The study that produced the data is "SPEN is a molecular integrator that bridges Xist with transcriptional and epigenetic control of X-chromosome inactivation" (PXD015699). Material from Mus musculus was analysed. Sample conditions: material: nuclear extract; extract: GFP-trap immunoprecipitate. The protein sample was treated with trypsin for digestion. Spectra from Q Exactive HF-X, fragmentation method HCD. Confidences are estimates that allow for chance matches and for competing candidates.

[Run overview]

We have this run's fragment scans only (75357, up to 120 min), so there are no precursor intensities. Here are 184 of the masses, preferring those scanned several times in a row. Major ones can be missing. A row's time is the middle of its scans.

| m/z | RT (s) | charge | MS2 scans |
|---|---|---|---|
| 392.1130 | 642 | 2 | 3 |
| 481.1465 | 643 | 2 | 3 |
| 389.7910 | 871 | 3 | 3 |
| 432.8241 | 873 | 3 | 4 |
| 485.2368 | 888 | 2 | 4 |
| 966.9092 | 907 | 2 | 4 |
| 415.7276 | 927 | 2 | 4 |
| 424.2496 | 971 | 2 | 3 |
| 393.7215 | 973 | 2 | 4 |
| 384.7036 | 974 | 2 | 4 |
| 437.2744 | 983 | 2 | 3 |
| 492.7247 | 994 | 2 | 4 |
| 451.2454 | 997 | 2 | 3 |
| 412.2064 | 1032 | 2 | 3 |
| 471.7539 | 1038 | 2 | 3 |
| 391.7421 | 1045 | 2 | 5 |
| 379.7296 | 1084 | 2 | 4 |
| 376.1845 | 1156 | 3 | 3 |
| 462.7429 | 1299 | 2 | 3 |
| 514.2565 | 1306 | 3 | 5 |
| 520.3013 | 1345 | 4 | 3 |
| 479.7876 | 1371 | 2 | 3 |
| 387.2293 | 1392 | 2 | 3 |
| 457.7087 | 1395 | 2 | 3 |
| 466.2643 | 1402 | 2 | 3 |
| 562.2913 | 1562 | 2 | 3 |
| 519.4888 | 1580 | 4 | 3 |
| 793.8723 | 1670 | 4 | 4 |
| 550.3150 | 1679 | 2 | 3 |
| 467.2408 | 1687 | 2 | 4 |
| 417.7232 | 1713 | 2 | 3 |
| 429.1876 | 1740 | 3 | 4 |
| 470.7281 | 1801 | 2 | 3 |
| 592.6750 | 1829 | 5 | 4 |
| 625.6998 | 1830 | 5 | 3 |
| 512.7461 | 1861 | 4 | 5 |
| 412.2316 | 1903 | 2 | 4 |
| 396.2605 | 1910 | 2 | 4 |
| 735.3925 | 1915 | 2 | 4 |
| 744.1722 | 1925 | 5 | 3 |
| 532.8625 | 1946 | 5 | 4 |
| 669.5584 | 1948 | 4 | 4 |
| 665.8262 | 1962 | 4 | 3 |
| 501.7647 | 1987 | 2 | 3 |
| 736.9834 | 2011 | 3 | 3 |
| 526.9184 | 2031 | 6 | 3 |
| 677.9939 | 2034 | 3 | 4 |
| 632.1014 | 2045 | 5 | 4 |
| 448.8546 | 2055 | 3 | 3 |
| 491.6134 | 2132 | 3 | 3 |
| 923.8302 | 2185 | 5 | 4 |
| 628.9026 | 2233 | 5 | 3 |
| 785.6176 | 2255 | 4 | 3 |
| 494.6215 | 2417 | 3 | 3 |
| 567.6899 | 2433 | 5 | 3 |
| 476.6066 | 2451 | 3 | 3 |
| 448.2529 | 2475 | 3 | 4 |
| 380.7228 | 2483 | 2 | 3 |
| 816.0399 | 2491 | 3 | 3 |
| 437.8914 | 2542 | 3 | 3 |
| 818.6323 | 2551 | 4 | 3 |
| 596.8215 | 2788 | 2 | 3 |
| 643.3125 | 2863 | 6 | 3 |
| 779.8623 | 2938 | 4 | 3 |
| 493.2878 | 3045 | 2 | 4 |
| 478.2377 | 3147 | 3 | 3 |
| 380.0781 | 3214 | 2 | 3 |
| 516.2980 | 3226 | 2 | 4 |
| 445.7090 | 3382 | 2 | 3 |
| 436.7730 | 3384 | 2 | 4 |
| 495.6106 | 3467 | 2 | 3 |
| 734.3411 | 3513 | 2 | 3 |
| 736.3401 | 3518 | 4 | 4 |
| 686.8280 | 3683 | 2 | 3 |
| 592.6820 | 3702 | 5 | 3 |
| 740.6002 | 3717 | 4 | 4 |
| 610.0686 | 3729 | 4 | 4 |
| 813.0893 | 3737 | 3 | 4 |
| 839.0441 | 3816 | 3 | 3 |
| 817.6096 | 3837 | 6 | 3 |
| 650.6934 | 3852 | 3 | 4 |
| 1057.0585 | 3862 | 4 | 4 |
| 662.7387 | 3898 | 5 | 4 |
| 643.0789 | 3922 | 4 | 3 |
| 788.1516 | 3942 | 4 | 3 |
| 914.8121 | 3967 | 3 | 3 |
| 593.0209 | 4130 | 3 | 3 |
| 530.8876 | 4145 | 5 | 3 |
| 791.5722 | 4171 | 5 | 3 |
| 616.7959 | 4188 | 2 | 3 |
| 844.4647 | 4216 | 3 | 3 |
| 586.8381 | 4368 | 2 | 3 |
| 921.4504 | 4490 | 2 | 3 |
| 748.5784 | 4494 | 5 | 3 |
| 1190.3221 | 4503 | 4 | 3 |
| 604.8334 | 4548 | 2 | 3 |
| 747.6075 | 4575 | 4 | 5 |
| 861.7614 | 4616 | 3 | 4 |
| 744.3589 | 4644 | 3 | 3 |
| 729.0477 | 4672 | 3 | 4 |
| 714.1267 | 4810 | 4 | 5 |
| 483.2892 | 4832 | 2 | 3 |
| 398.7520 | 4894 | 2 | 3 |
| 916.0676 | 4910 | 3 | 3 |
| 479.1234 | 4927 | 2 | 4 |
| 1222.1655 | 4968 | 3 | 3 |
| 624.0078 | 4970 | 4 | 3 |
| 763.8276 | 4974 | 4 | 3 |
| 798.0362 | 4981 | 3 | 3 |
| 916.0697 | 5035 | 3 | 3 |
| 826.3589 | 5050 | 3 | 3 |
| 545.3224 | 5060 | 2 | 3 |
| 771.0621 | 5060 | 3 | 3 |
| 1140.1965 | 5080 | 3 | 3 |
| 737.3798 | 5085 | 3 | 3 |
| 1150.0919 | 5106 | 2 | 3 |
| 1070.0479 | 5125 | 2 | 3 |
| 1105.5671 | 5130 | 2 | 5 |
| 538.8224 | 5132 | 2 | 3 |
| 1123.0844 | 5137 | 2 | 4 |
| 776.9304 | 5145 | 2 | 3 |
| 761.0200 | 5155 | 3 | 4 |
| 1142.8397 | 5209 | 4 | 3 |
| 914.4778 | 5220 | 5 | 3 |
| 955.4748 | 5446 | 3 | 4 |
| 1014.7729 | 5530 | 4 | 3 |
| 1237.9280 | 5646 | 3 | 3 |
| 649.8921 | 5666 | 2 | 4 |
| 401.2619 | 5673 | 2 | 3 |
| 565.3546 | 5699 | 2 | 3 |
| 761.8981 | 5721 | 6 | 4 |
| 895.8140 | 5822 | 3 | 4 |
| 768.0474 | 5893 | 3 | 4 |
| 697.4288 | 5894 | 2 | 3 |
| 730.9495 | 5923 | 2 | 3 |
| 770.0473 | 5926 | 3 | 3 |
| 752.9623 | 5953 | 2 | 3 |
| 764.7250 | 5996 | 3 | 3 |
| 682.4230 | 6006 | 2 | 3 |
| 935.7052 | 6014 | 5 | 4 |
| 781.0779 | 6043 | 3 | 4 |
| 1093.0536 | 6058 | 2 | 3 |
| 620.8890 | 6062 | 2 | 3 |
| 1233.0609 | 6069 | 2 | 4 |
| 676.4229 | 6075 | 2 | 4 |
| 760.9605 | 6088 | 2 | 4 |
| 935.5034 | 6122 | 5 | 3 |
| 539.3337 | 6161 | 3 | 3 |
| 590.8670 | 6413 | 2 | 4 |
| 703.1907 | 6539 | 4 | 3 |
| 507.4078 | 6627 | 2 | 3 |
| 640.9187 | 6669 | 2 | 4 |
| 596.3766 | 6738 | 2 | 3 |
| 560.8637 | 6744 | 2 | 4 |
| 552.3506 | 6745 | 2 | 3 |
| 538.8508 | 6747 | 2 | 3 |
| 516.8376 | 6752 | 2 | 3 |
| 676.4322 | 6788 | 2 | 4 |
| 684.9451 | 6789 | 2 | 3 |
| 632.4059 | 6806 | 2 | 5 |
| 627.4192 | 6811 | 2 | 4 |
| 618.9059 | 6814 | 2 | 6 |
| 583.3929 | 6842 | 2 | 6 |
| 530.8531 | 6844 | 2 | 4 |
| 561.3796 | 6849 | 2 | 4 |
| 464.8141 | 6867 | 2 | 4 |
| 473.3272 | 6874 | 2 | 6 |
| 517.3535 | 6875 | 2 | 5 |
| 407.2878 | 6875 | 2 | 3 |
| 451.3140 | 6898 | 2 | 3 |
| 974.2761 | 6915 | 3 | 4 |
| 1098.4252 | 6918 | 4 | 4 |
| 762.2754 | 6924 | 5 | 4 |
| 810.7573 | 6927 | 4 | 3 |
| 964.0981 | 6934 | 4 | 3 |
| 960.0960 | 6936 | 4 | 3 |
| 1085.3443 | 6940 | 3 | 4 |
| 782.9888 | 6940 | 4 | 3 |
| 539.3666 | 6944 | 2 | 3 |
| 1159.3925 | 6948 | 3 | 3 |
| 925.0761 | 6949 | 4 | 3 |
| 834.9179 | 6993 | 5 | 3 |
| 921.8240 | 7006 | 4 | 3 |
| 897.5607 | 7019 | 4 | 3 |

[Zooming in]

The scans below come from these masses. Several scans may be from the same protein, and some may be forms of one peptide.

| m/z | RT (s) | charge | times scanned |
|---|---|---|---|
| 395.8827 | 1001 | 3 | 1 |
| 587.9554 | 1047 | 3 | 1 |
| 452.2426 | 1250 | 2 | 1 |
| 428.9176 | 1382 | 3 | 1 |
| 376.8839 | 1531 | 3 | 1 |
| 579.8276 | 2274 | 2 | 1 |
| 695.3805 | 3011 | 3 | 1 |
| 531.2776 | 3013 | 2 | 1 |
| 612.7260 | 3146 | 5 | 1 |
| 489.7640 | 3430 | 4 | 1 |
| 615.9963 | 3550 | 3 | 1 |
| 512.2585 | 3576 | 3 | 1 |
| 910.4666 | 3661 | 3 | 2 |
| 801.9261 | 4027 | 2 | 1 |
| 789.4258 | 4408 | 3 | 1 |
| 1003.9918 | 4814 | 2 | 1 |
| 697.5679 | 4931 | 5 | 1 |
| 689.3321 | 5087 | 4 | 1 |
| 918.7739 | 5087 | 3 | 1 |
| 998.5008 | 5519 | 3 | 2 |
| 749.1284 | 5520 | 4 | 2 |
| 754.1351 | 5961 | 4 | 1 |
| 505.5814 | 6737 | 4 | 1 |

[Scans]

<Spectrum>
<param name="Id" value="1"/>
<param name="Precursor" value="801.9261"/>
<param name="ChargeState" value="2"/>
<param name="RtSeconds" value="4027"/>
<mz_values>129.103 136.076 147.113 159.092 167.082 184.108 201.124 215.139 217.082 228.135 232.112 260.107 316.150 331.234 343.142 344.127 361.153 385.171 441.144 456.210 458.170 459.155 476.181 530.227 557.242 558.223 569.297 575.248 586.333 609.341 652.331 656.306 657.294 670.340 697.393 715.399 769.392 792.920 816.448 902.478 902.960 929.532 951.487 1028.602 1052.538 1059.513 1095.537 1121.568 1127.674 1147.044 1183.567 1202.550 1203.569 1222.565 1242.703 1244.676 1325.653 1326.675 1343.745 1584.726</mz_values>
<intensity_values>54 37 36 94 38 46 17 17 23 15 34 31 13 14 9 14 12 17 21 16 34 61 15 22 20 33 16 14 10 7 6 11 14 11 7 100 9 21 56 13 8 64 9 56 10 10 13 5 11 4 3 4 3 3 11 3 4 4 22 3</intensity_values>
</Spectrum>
Sequence: QMTDVVLTPATDALK (prob. 0.99)
Fragment assignments: {"y1-H2O": 129.10, "y1": 147.11, "int LT": 215.14, "int TD": 217.08, "a2": 232.11, "b2": 260.11, "int TDV": 316.15, "y3": 331.23, "b3-H2O": 343.14, "b3-NH3": 344.13, "b3": 361.15, "int PATD": 385.17, "int PATDA": 456.21, "b4-H2O": 458.17, "b4-NH3": 459.16, "b4": 476.18, "b5-H2O": 557.24, "b5-NH3": 558.22, "int PATDAL": 569.30, "b5": 575.25, "b6-H2O": 656.31, "b6-NH3": 657.29, "y7-H2O": 697.39, "y7": 715.40, "b7-H2O": 769.39, "parent-H2O²⁺": 792.92, "y8": 816.45, "y9": 929.53, "y10": 1028.60, "y11": 1127.67, "y12": 1242.70, "b13-H2O": 1325.65, "y13": 1343.75}

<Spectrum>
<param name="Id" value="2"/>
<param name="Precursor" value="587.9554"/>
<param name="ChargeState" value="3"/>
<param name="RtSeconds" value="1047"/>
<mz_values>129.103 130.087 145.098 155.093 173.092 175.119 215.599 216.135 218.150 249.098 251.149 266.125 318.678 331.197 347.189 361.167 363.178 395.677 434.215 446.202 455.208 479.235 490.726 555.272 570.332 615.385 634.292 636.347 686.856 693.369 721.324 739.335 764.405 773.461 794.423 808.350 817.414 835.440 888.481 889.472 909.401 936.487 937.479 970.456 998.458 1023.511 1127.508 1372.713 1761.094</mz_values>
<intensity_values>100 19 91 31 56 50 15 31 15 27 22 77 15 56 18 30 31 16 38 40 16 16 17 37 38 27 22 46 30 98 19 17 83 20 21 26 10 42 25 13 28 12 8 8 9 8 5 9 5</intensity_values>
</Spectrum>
Sequence: HQPTSTSSTAAGPAHPSK (prob. 0.99)
Fragment assignments: {"y1-H2O": 129.10, "y1-NH3": 130.09, "int TA-CO": 145.10, "int TA": 173.09, "y2-H2O": 216.14, "b2-NH3": 249.10, "b2": 266.13, "y6²⁺": 318.68, "y3": 331.20, "y7²⁺": 347.19, "b7-H2O²⁺": 361.17, "b3": 363.18, "b9-H2O²⁺": 455.21, "b10-H2O²⁺": 490.73, "b6-H2O": 634.29, "y6": 636.35, "y7": 693.37, "b7-H2O": 721.32, "b7": 739.34, "y8": 764.41, "b8-H2O": 808.35, "y9": 835.44, "b9-H2O": 909.40, "y10": 936.49, "a10": 970.46, "b10": 998.46, "y11": 1023.51}

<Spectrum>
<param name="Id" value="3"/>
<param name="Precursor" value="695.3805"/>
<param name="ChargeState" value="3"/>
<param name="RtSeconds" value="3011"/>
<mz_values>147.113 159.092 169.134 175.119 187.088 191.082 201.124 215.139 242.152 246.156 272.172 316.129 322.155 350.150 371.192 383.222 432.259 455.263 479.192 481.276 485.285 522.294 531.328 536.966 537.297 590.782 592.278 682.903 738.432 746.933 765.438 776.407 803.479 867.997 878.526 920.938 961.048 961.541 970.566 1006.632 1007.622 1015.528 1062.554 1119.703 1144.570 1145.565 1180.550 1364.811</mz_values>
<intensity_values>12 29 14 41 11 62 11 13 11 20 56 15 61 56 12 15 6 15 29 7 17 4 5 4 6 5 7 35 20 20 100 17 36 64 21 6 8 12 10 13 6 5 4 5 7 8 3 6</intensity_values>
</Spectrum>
Sequence: YWELQGSTLKIPHVERK (prob. 0.99)
Fragment assignments: {"y1": 147.11, "imm. W": 159.09, "int TL": 215.14, "int LQ": 242.15, "int WE": 316.13, "a2": 322.16, "b2": 350.15, "int ELQ": 371.19, "y6²⁺": 383.22, "y3": 432.26, "b3": 479.19, "y4": 531.33, "b4": 592.28, "y12²⁺": 682.90, "y13-NH3²⁺": 738.43, "y13²⁺": 746.93, "y6": 765.44, "y14²⁺": 803.48, "y15²⁺": 868.00, "y7": 878.53, "y16²⁺": 961.05, "y16²⁺+i": 961.54, "y8": 1006.63, "y9": 1119.70, "y12": 1364.81}

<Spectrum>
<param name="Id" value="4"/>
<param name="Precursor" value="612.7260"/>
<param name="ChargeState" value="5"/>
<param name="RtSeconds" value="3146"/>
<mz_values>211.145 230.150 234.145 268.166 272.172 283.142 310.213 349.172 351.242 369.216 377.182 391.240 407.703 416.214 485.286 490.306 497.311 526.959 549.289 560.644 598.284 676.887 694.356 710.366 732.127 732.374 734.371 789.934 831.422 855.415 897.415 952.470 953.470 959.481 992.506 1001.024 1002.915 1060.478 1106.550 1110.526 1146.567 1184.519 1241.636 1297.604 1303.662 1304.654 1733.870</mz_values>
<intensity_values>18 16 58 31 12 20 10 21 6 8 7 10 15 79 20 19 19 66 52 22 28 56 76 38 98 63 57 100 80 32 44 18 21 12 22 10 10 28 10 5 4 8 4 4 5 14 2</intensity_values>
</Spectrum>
Sequence: KTPVAPGPPSHFSPNKLPTFGAPGQSLDSK (prob. 0.90)
Fragment assignments: {"b2": 230.15, "y2": 234.15, "int PVA": 268.17, "int PGQ": 283.14, "y3": 349.17, "int TPVA": 369.22, "int TFGA": 377.18, "y8-NH3²⁺": 407.70, "y8²⁺": 416.21, "b5": 497.31, "y5": 549.29, "int PGQSLD": 598.28, "y7": 734.37, "y8": 831.42, "y10": 959.48, "y11": 1106.55, "y13": 1304.65}

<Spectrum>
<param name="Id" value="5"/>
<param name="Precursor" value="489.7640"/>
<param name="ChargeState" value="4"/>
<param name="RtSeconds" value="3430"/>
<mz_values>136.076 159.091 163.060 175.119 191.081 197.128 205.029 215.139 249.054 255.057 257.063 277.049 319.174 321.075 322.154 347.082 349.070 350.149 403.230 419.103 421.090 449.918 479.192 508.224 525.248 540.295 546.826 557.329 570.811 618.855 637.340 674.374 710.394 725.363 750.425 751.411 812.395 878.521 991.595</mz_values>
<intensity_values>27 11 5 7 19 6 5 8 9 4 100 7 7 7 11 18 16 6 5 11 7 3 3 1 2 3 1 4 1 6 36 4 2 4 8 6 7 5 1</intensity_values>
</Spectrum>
Relative to scan 3, the neutral mass is about 128.09 Da lighter. The peaks in common include scan 3's b2 and b3. Shifted by that mass, divided by the ion's charge: scan 3's y4 to 403.23 (y3 here), y6 to 637.34 (y5 here), y6²⁺ to 319.17 (y5²⁺ here), y7 to 750.43 (y6 here), y8 to 878.52 (y7 here).
Sequence: YWELQGSTLKIPHVER (prob. 0.99)
Fragment assignments: {"imm. Y": 136.08, "imm. W": 159.09, "y1": 175.12, "y5²⁺": 319.17, "a2": 322.15, "b2": 350.15, "y3": 403.23, "b3": 479.19, "y9²⁺": 546.83, "y11²⁺": 618.86, "y5": 637.34, "y12-NH3²⁺": 674.37, "y6": 750.43, "y7": 878.52, "y8": 991.60}
Looks chimeric with: LKDSLVSSLQFCK, 3+, precursor 489.93. Ions: y4 525.25, b5 557.33, y6 725.36, y7 812.40

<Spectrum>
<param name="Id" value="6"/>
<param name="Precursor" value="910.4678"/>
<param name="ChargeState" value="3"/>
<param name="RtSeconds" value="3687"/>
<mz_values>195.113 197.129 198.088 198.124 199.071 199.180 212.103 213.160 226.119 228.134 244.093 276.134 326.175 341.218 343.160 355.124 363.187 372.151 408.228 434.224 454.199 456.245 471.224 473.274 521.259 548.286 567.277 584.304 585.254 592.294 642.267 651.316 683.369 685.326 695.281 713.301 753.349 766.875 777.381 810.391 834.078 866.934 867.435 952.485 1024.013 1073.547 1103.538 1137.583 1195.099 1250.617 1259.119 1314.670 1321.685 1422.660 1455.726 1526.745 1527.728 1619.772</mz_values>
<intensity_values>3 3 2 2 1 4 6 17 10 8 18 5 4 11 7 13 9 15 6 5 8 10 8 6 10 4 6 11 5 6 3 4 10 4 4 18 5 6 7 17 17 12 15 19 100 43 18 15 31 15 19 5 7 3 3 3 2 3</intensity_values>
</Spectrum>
Sequence: LVQDQVGSGLLSSRWPASAGQASATDK (prob. 0.99)
Fragment assignments: {"b2": 213.16, "int VQ": 228.13, "int QD": 244.09, "b3": 341.22, "int VQD": 343.16, "y3": 363.19, "int QDQ": 372.15, "y4": 434.22, "b4": 456.25, "y5": 521.26, "b5-NH3": 567.28, "b5": 584.30, "y6": 592.29, "b6": 683.37, "y15²⁺": 766.88, "y8": 777.38, "y16²⁺": 810.39, "y17²⁺": 866.93, "y17²⁺+i": 867.44, "y21²⁺": 1024.01, "y22²⁺": 1073.55, "y12": 1103.54, "y23²⁺": 1137.58, "y24²⁺": 1195.10, "y25-NH3²⁺": 1250.62, "y25²⁺": 1259.12, "y16": 1619.77}

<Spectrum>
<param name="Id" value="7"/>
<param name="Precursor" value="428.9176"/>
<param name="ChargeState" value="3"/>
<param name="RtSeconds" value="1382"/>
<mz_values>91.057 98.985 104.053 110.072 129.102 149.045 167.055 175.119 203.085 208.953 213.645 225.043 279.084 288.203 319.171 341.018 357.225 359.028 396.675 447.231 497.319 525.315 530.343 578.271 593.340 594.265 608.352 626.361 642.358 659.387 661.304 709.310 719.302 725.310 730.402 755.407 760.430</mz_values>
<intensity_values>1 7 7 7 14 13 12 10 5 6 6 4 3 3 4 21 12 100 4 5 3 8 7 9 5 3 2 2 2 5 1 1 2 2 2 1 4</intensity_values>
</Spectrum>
Sequence: RLSPATENKLR (prob. 0.99)
Fragment assignments: {"y1": 175.12, "y2": 288.20, "b3": 357.23, "a5": 497.32, "b5": 525.32, "y4": 530.34, "b6-H2O": 608.35, "b6": 626.36, "y5-NH3": 642.36, "y5": 659.39, "b7": 755.41, "y6": 760.43}
Looks chimeric with: MM[+15.9949]MQSGR, 2+, precursor 428.68. Ions: b2 279.08, y3 319.17, y4 447.23, y5 578.27, y6 725.31

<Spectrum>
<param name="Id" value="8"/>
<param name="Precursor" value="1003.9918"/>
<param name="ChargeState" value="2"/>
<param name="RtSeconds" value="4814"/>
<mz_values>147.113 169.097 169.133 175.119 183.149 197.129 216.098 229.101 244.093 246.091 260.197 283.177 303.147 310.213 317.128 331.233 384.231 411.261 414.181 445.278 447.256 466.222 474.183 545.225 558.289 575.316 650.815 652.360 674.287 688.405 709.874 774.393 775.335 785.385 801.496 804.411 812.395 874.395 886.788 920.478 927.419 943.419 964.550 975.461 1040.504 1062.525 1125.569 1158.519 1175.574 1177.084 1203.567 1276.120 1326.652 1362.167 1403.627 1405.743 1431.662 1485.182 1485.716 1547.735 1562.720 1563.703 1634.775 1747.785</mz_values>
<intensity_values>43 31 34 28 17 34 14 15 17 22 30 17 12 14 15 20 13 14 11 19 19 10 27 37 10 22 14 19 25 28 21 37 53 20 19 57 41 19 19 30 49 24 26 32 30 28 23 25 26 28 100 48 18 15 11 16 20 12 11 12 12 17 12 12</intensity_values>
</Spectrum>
Sequence: YRYTLDDLYPMMNALK (prob. 0.99)
Fragment assignments: {"y1": 147.11, "y2": 260.20, "b2-NH3": 303.15, "int MNA": 317.13, "y3": 331.23, "y4": 445.28, "int PMMN": 474.18, "int PMMNA": 545.23, "b10²⁺": 650.82, "y7": 804.41, "b6": 812.40, "b14²⁺": 874.40, "b7": 927.42, "b8": 1040.50, "a9": 1175.57, "b9": 1203.57, "b11": 1431.66, "b14": 1747.79}

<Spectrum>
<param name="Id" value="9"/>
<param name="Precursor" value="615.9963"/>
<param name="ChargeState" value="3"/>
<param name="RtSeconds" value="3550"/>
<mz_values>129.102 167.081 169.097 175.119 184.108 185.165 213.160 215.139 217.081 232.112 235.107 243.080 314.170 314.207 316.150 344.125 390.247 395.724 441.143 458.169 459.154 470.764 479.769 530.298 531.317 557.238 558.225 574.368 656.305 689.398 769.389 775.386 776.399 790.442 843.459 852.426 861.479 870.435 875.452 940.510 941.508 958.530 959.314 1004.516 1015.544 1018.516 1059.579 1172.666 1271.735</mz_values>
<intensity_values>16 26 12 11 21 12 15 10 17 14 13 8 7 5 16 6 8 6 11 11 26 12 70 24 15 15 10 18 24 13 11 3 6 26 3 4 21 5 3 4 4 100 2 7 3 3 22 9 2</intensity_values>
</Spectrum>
Compared with scan 1, the neutral mass is about 243.13 Da heavier. Moved by the same mass: scan 1's y1 to 390.25 (y3 here), y3 to 574.37 (y5 here), y7 to 958.53 (y9 here), y8 to 1059.58 (y10 here), y9 to 1172.67 (y11 here).
Sequence: QMTDVVLTPATDALKSR (prob. 0.99)
Fragment assignments: {"int PA": 169.10, "y1": 175.12, "int VL-CO": 185.17, "int VL": 213.16, "int LT": 215.14, "int TD": 217.08, "a2": 232.11, "b2-NH3": 243.08, "int DVV": 314.17, "int VLT": 314.21, "int TDV": 316.15, "b3-NH3": 344.13, "y3": 390.25, "y7²⁺": 395.72, "b4-H2O": 458.17, "b4-NH3": 459.15, "y9-H2O²⁺": 470.76, "y9²⁺": 479.77, "y10²⁺": 530.30, "b5-H2O": 557.24, "b5-NH3": 558.23, "y5": 574.37, "b6-H2O": 656.31, "y6": 689.40, "b7-H2O": 769.39, "y7": 790.44, "y8": 861.48, "b8-H2O": 870.44, "y9-NH3": 941.51, "y9": 958.53, "y10": 1059.58, "y11": 1172.67, "y12": 1271.74}

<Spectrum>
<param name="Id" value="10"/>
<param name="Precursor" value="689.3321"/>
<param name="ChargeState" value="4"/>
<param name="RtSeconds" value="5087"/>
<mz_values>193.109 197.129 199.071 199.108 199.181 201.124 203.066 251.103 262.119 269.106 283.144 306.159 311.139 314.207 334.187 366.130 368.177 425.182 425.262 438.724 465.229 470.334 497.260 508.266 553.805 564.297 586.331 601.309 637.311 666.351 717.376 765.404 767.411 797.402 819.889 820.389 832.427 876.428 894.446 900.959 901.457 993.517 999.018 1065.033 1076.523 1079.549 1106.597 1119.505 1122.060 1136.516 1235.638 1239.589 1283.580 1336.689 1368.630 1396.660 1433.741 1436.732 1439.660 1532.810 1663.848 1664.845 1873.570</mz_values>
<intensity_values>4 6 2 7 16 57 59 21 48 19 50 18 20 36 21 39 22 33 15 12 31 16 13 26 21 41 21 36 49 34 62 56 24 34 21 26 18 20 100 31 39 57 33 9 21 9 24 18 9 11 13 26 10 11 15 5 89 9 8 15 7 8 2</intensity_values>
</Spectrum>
Sequence: SDYFNMPVHMVPTELVEKEFWR (prob. 0.99)
Fragment assignments: {"int PV": 197.13, "int PT": 199.11, "b2": 203.07, "int FN": 262.12, "int HM": 269.11, "int YF-CO": 283.14, "int YF": 311.14, "int PVH": 334.19, "b3": 366.13, "int VHM": 368.18, "int YFN": 425.18, "y6-H2O²⁺": 438.72, "int MPVH": 465.23, "y7²⁺": 497.26, "y3": 508.27, "y8²⁺": 553.81, "int PVHMV": 564.30, "y4": 637.31, "y16³⁺": 666.35, "y11²⁺": 717.38, "y5": 765.40, "y13²⁺": 832.43, "y6-H2O": 876.43, "y6": 894.45, "y14²⁺": 900.96, "y14²⁺+i": 901.46, "y7": 993.52, "y16²⁺": 999.02, "y8": 1106.60, "y9": 1235.64, "y10": 1336.69, "y11": 1433.74, "y12": 1532.81, "y13": 1663.85, "y13+i": 1664.85}

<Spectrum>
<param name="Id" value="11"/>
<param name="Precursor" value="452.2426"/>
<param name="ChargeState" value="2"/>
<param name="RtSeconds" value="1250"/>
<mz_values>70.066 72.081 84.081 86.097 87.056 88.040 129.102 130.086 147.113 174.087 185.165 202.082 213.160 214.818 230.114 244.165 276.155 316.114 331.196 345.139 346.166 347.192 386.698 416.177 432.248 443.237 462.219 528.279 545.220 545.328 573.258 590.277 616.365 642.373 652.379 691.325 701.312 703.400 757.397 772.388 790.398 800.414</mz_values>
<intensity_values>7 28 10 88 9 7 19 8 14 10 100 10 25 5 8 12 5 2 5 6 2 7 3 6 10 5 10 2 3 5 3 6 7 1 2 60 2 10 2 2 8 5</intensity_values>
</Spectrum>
Sequence: LVTQDAEK (prob. 0.99)
Fragment assignments: {"imm. V": 72.08, "imm. K-NH3": 84.08, "imm. L/I": 86.10, "imm. D": 88.04, "y1-H2O": 129.10, "y1-NH3": 130.09, "y1": 147.11, "a2": 185.17, "b2": 213.16, "int TQ": 230.11, "y2": 276.16, "int DAE": 316.11, "int TQD": 345.14, "y6²⁺": 346.17, "y3": 347.19, "y7-H2O²⁺": 386.70, "int TQDA": 416.18, "parent-H2O²⁺": 443.24, "y4": 462.22, "y5": 590.28, "y6": 691.33, "y7-H2O": 772.39, "y7": 790.40}

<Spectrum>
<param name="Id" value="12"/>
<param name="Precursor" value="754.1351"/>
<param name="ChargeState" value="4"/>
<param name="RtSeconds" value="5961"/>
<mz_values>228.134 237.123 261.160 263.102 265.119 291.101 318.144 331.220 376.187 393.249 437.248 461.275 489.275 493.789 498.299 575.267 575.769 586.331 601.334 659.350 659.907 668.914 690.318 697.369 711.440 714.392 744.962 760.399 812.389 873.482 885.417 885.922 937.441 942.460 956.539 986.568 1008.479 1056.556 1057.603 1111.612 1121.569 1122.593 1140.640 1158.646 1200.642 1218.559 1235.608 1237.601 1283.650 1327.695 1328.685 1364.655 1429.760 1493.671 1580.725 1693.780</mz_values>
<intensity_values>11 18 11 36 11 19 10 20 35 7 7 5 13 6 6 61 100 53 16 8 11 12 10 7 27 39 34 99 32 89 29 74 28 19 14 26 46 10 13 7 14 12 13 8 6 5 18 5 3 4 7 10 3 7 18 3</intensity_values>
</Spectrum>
Sequence: no reliable match

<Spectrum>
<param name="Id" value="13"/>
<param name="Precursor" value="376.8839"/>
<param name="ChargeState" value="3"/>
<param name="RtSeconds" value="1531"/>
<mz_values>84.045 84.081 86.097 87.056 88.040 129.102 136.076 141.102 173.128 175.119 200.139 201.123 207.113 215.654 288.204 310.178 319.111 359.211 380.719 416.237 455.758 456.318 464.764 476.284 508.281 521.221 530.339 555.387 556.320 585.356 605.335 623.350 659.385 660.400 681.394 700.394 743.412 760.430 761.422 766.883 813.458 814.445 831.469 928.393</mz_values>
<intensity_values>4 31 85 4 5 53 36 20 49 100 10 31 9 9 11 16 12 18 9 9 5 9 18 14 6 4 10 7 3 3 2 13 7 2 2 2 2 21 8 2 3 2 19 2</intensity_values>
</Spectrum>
Relative to scan 7, the neutral mass is about 156.10 Da lighter. Shared peaks include scan 7's y1, y2, y4, y5 and y6. Moved by the same mass: that scan's b3 to 201.12 (b2 here).
Sequence: LSPATENKLR (prob. 0.99)
Fragment assignments: {"imm. E-H2O": 84.05, "imm. K-NH3": 84.08, "imm. L/I": 86.10, "imm. N": 87.06, "a2": 173.13, "y1": 175.12, "y3-NH3²⁺": 200.14, "b2": 201.12, "y2": 288.20, "y8³⁺": 310.18, "y6²⁺": 380.72, "y7²⁺": 416.24, "y8-H2O²⁺": 455.76, "y8²⁺": 464.76, "y9²⁺": 508.28, "y4": 530.34, "y5": 659.39, "y6-NH3": 743.41, "y6": 760.43, "y7-H2O": 813.46, "y7-NH3": 814.45, "y7": 831.47}

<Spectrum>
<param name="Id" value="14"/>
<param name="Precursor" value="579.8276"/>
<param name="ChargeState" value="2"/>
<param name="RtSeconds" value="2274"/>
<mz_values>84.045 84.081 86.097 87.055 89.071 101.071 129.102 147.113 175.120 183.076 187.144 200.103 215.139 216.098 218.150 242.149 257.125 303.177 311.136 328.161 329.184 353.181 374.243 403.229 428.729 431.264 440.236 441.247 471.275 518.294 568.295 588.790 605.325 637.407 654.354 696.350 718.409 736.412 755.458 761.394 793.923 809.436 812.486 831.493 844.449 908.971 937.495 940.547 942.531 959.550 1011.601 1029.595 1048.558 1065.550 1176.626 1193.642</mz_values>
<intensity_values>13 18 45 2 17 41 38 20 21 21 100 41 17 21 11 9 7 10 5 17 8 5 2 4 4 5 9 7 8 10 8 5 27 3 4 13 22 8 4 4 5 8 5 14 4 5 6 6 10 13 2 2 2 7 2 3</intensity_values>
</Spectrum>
Sequence: AQQLLSSGNLK (prob. 0.99)
Fragment assignments: {"imm. Q-NH3": 84.05, "imm. K-NH3": 84.08, "imm. L/I": 86.10, "imm. N": 87.06, "imm. Q": 101.07, "y1-H2O": 129.10, "y1": 147.11, "b2-NH3": 183.08, "b2": 200.10, "b3-NH3": 311.14, "b3": 328.16, "y3": 374.24, "y4": 431.26, "b4": 441.25, "y9-H2O²⁺": 471.28, "y5": 518.29, "y6": 605.33, "y7": 718.41, "y8": 831.49, "y9-NH3": 942.53, "y9": 959.55}
Looks chimeric with: TITNLQQQIQQHQR, 3+, precursor 579.31. Ions: y1 175.12, b2 215.14, y2 303.18, y3 440.24, y4 568.30, y5 696.35, y6 809.44, y7 937.50, y8 1065.55

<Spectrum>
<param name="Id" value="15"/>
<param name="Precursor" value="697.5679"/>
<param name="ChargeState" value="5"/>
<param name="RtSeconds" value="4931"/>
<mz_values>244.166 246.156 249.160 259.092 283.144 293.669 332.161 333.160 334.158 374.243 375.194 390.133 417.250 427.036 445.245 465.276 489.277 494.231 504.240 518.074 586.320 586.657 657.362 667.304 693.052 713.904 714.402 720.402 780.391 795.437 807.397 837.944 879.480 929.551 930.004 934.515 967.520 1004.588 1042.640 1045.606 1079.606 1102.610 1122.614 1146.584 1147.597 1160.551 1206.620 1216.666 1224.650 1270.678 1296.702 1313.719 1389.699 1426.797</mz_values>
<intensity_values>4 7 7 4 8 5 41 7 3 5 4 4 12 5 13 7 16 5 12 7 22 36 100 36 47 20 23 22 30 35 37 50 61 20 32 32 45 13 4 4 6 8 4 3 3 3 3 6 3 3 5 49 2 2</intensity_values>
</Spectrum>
Sequence: HSLSSLATAVKEMEEIPAYLPNGTVLKDSVQR (prob. 0.90)
Fragment assignments: {"int EE": 259.09, "int PAY": 332.16, "int EME": 390.13, "int IPAY": 445.25, "y4": 489.28, "b5-H2O": 494.23, "y16³⁺": 586.66, "y12²⁺": 657.36, "y13²⁺": 713.90, "y13²⁺+i": 714.40, "y14²⁺": 795.44, "b15²⁺": 807.40, "y16²⁺": 879.48, "b10": 967.52, "y9": 1045.61, "y11": 1216.67, "b12": 1224.65, "y12-NH3": 1296.70, "y12": 1313.72, "y13": 1426.80}

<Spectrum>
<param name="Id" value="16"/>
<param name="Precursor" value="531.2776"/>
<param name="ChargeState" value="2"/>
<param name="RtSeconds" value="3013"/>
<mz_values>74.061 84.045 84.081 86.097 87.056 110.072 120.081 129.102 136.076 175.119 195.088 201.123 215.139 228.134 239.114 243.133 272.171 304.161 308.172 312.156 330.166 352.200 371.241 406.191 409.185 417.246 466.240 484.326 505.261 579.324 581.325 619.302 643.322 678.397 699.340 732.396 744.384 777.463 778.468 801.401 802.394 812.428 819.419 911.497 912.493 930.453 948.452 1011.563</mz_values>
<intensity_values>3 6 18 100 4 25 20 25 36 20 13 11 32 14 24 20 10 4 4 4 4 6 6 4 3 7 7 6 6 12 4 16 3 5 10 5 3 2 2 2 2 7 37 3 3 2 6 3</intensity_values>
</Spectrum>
Sequence: LESLSDLER (prob. 0.99)
Fragment assignments: {"imm. E-H2O": 84.05, "imm. L/I": 86.10, "y1": 175.12, "int SL": 201.12, "a2": 215.14, "b2": 243.13, "y2": 304.16, "b3-H2O": 312.16, "b3": 330.17, "y3": 417.25, "y5": 619.30, "y7-H2O": 801.40, "y7-NH3": 802.39, "y7": 819.42, "y8-H2O": 930.45, "y8": 948.45}

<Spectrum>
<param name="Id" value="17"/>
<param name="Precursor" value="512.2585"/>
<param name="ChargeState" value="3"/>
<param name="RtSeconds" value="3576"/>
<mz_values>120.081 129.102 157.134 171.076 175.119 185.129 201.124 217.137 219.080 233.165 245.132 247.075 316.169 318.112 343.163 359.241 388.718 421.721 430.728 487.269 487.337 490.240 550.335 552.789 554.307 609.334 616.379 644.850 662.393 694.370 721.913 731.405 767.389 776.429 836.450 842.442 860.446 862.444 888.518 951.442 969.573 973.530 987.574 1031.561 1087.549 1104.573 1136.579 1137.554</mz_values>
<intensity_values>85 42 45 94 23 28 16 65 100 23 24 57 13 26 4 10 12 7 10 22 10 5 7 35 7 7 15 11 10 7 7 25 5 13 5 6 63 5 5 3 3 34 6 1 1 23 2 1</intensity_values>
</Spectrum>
Sequence: DMAIMIEDEKALR (prob. 0.99)
Fragment assignments: {"int AI-CO": 157.13, "y1": 175.12, "int AI": 185.13, "int IM-CO": 217.14, "a2": 219.08, "int IM": 245.13, "b2": 247.08, "int MAI": 316.17, "b3": 318.11, "y3": 359.24, "y7-H2O²⁺": 421.72, "y7²⁺": 430.73, "y8²⁺": 487.27, "y4": 487.34, "y9²⁺": 552.79, "y10²⁺": 609.33, "y5": 616.38, "y11²⁺": 644.85, "y6": 731.41, "y7-H2O": 842.44, "y7": 860.45, "y8": 973.53, "y9-NH3": 1087.55, "y9": 1104.57}

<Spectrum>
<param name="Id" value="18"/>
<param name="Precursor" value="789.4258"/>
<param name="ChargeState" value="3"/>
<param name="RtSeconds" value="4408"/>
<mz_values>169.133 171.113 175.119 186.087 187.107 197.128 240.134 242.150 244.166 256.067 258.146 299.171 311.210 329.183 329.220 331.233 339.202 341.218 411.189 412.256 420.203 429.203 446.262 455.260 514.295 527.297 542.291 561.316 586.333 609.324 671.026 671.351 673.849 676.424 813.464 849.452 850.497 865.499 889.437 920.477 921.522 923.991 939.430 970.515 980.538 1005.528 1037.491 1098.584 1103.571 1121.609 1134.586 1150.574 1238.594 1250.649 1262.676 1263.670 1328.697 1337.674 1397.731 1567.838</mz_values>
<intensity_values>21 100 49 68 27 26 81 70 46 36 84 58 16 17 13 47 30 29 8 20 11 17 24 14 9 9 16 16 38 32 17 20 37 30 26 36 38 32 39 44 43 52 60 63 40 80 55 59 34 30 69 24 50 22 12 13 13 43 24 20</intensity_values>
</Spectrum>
Sequence: VASVAENKGLFEEAAKLYDLAK (prob. 0.99)
Fragment assignments: {"b2": 171.11, "b3-H2O": 240.13, "b3": 258.15, "int ASVA": 329.18, "y3": 331.23, "b4-H2O": 339.20, "y4": 446.26, "y10²⁺": 561.32, "y5": 609.32, "y7": 850.50, "y18²⁺": 1005.53, "y20²⁺": 1098.58, "y10": 1121.61, "y11": 1250.65, "y12": 1397.73, "y14": 1567.84}

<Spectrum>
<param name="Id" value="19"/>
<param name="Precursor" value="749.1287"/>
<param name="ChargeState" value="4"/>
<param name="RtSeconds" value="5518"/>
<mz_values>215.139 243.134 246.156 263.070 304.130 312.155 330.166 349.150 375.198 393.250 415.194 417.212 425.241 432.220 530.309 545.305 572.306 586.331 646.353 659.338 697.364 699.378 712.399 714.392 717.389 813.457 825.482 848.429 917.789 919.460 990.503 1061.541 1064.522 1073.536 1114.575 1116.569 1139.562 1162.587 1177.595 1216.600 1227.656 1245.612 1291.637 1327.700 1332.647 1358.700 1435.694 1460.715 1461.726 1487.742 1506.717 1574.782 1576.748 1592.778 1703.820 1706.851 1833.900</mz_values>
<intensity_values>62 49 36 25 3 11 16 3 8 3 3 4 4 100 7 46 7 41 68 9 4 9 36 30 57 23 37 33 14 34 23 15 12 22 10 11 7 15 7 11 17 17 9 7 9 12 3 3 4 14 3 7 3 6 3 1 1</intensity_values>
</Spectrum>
Sequence: LESLSDLERALMESKETAAAMATLGEAR (prob. 0.99)
Fragment assignments: {"a2": 215.14, "b2": 243.13, "y2": 246.16, "int MAT": 304.13, "b3-H2O": 312.16, "b3": 330.17, "y3": 375.20, "y4-NH3": 415.19, "b4-H2O": 425.24, "y4": 432.22, "y5": 545.31, "y6": 646.35, "y7-H2O": 699.38, "y7": 717.39, "y8": 848.43, "y26³⁺": 917.79, "y9": 919.46, "y10": 990.50, "y11": 1061.54, "b20²⁺": 1073.54, "b10": 1114.58, "y12": 1162.59, "b11": 1227.66, "y13": 1291.64, "b12": 1358.70, "b13": 1487.74, "b14": 1574.78}

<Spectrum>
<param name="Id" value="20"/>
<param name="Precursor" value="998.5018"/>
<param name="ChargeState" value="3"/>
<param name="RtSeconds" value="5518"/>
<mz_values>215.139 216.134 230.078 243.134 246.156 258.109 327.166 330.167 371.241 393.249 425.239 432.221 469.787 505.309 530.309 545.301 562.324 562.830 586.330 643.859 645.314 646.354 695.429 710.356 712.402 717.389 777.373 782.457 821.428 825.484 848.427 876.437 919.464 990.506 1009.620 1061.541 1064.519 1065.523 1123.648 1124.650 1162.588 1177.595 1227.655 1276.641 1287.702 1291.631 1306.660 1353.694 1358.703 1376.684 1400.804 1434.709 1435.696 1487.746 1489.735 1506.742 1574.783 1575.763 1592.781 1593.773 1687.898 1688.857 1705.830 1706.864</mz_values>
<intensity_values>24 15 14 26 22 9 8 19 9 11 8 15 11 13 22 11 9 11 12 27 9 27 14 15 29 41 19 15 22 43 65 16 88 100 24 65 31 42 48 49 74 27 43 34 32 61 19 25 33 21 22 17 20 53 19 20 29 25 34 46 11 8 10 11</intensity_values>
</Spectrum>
Same neutral mass as scan 19, in a different charge state and at about the same time. Recurring here: scan 19's y6, y7, y8, y9, y10, y11, y12 and y13.
Sequence: LESLSDLERALMESKETAAAMATLGEAR (prob. 0.99)
Fragment assignments: {"a2": 215.14, "int SK": 216.13, "b2": 243.13, "y2": 246.16, "int GEA": 258.11, "b3": 330.17, "b4-H2O": 425.24, "y4": 432.22, "y5": 545.30, "b6": 645.31, "y6": 646.35, "y14²⁺": 710.36, "y7": 717.39, "y8": 848.43, "y9": 919.46, "y10": 990.51, "y11": 1061.54, "b20-H2O²⁺": 1064.52, "y12": 1162.59, "b11": 1227.66, "y13": 1291.63, "b12": 1358.70, "b13": 1487.75, "y15-NH3": 1489.74, "y15": 1506.74, "b14": 1574.78}
Looks chimeric with: ERVVLDILANYLSAEQLQDYQHFVK, 3+, precursor 997.86. Ions: y3 393.25, y4 530.31, b6 712.40, y6 821.43, b7 825.48, b10 1123.65, y9 1177.60, y11 1434.71, y13 1592.78

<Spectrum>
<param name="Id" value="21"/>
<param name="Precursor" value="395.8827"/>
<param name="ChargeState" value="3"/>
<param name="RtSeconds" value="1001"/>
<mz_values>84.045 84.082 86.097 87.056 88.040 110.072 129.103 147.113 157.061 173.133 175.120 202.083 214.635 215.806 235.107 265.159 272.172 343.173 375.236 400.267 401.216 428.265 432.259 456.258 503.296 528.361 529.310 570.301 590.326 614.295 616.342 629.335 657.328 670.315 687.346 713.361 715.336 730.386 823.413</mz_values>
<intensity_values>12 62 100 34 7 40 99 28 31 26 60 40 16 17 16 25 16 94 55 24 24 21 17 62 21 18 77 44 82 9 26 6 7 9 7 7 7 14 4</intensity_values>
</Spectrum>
Sequence: RDAINSPERK (prob. 0.99)
Fragment assignments: {"imm. E-H2O": 84.05, "imm. K-NH3": 84.08, "imm. L/I": 86.10, "imm. N": 87.06, "imm. D": 88.04, "y1-H2O": 129.10, "y1": 147.11, "y4²⁺": 265.16, "b3": 343.17, "a4": 428.27, "y3": 432.26, "b4": 456.26, "y4": 529.31, "b5": 570.30, "y5": 616.34, "a6": 629.34, "b6": 657.33, "y6-NH3": 713.36, "y6": 730.39}

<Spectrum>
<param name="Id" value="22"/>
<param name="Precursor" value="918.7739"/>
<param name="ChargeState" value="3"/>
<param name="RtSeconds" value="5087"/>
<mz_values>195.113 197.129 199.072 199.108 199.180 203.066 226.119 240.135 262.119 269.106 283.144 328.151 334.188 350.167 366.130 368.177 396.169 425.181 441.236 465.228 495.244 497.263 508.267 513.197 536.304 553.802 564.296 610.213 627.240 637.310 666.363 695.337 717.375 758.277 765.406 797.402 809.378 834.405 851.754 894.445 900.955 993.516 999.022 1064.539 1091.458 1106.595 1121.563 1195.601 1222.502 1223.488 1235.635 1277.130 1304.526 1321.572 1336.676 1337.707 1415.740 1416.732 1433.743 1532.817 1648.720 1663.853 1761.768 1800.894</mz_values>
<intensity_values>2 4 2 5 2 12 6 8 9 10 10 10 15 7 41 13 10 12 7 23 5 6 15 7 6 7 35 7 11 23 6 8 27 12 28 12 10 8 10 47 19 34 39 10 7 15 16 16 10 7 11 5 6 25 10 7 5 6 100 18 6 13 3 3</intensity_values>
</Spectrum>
The same neutral mass as scan 10, in a different charge state and at about the same time. Shared peaks include scan 10's y9, y10, y11, y11²⁺, y12, y13, y14²⁺ and y16²⁺.
Sequence: SDYFNMPVHMVPTELVEKEFWR (prob. 0.99)
Fragment assignments: {"int PV": 197.13, "int PT": 199.11, "b2": 203.07, "int FN": 262.12, "int HM": 269.11, "int PTE": 328.15, "int PVH": 334.19, "b3": 366.13, "int VHM": 368.18, "int YFN": 425.18, "int PTEL": 441.24, "int MPVH": 465.23, "y7²⁺": 497.26, "y3": 508.27, "b4": 513.20, "y8²⁺": 553.80, "int PVHMV": 564.30, "b5-NH3": 610.21, "b5": 627.24, "y4": 637.31, "y11²⁺": 717.38, "b6": 758.28, "y5": 765.41, "y6": 894.45, "y14²⁺": 900.96, "y7": 993.52, "y16²⁺": 999.02, "y17²⁺": 1064.54, "b9": 1091.46, "y8": 1106.60, "y18²⁺": 1121.56, "b10": 1222.50, "y9": 1235.64, "b11-NH3": 1304.53, "b11": 1321.57, "y10": 1336.68, "y11-H2O": 1415.74, "y11-NH3": 1416.73, "y11": 1433.74, "y12": 1532.82, "b14": 1648.72, "y13": 1663.85, "y14": 1800.89}

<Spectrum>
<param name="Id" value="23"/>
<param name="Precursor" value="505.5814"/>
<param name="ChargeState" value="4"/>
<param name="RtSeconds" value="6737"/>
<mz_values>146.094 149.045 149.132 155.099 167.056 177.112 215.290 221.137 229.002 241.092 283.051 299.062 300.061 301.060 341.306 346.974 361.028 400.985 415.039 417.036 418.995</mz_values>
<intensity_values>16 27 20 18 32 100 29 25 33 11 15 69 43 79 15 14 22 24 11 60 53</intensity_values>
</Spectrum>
Sequence: unknown

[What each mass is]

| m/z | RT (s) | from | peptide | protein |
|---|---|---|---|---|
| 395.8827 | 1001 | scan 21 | RDAINSPERK | Kdm5b |
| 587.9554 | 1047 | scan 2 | HQPTSTSSTAAGPAHPSK | Ep400 |
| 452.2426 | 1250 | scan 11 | LVTQDAEK | Kdm5b |
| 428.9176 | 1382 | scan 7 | RLSPATENKLR | Nup93 |
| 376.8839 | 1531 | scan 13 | LSPATENKLR | Nup93 |
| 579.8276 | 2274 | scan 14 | AQQLLSSGNLK | Kdm5b |
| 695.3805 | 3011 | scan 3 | YWELQGSTLKIPHVERK | Kdm5b |
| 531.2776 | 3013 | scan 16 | LESLSDLER | Kdm5b |
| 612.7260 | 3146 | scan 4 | KTPVAPGPPSHFSPNKLPTFGAPGQSLDSK | Trim25 |
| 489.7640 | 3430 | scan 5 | YWELQGSTLKIPHVER | Kdm5b |
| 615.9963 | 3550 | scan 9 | QMTDVVLTPATDALKSR | Nup93 |
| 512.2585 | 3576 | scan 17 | DMAIMIEDEKALR | Kdm5b |
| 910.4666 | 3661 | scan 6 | LVQDQVGSGLLSSRWPASAGQASATDK | Kdm5b |
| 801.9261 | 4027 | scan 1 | QMTDVVLTPATDALK | Nup93 |
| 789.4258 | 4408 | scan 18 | VASVAENKGLFEEAAKLYDLAK | Nup93 |
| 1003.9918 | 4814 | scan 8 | YRYTLDDLYPMMNALK | Kdm5b |
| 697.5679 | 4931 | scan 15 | HSLSSLATAVKEMEEIPAYLPNGTVLKDSVQR | Kdm5b |
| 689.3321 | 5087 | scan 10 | SDYFNMPVHMVPTELVEKEFWR | Kdm5b (or a close relative) |
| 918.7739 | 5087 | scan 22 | SDYFNMPVHMVPTELVEKEFWR | Kdm5b (or a close relative) |
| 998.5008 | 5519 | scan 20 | LESLSDLERALMESKETAAAMATLGEAR | Kdm5b |
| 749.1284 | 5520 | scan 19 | LESLSDLERALMESKETAAAMATLGEAR | Kdm5b |
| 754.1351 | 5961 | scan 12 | unknown | - |
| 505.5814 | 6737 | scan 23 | unknown | - |

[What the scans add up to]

- Scans 1, 7, 9, 13 and 18: 5 peptides of Nuclear pore complex protein Nup93 (Nup93, Q8BJ71). These scans cover residues 229-245, 362-372 and 612-633 of its 819 residues.
- Scans 3, 5, 6, 8, 10, 11, 14, 15, 16, 17, 19, 20, 21 and 22: 12 peptides of Lysine-specific demethylase 5B (Kdm5b, Q80Y84). These scans cover residues 110-126, 391-412, 654-666, 734-749, 802-809, 985-1016, 1122-1149, 1266-1303 and 1400-1409 of its 1544 residues. 1 of the peptides could also come from a close relative.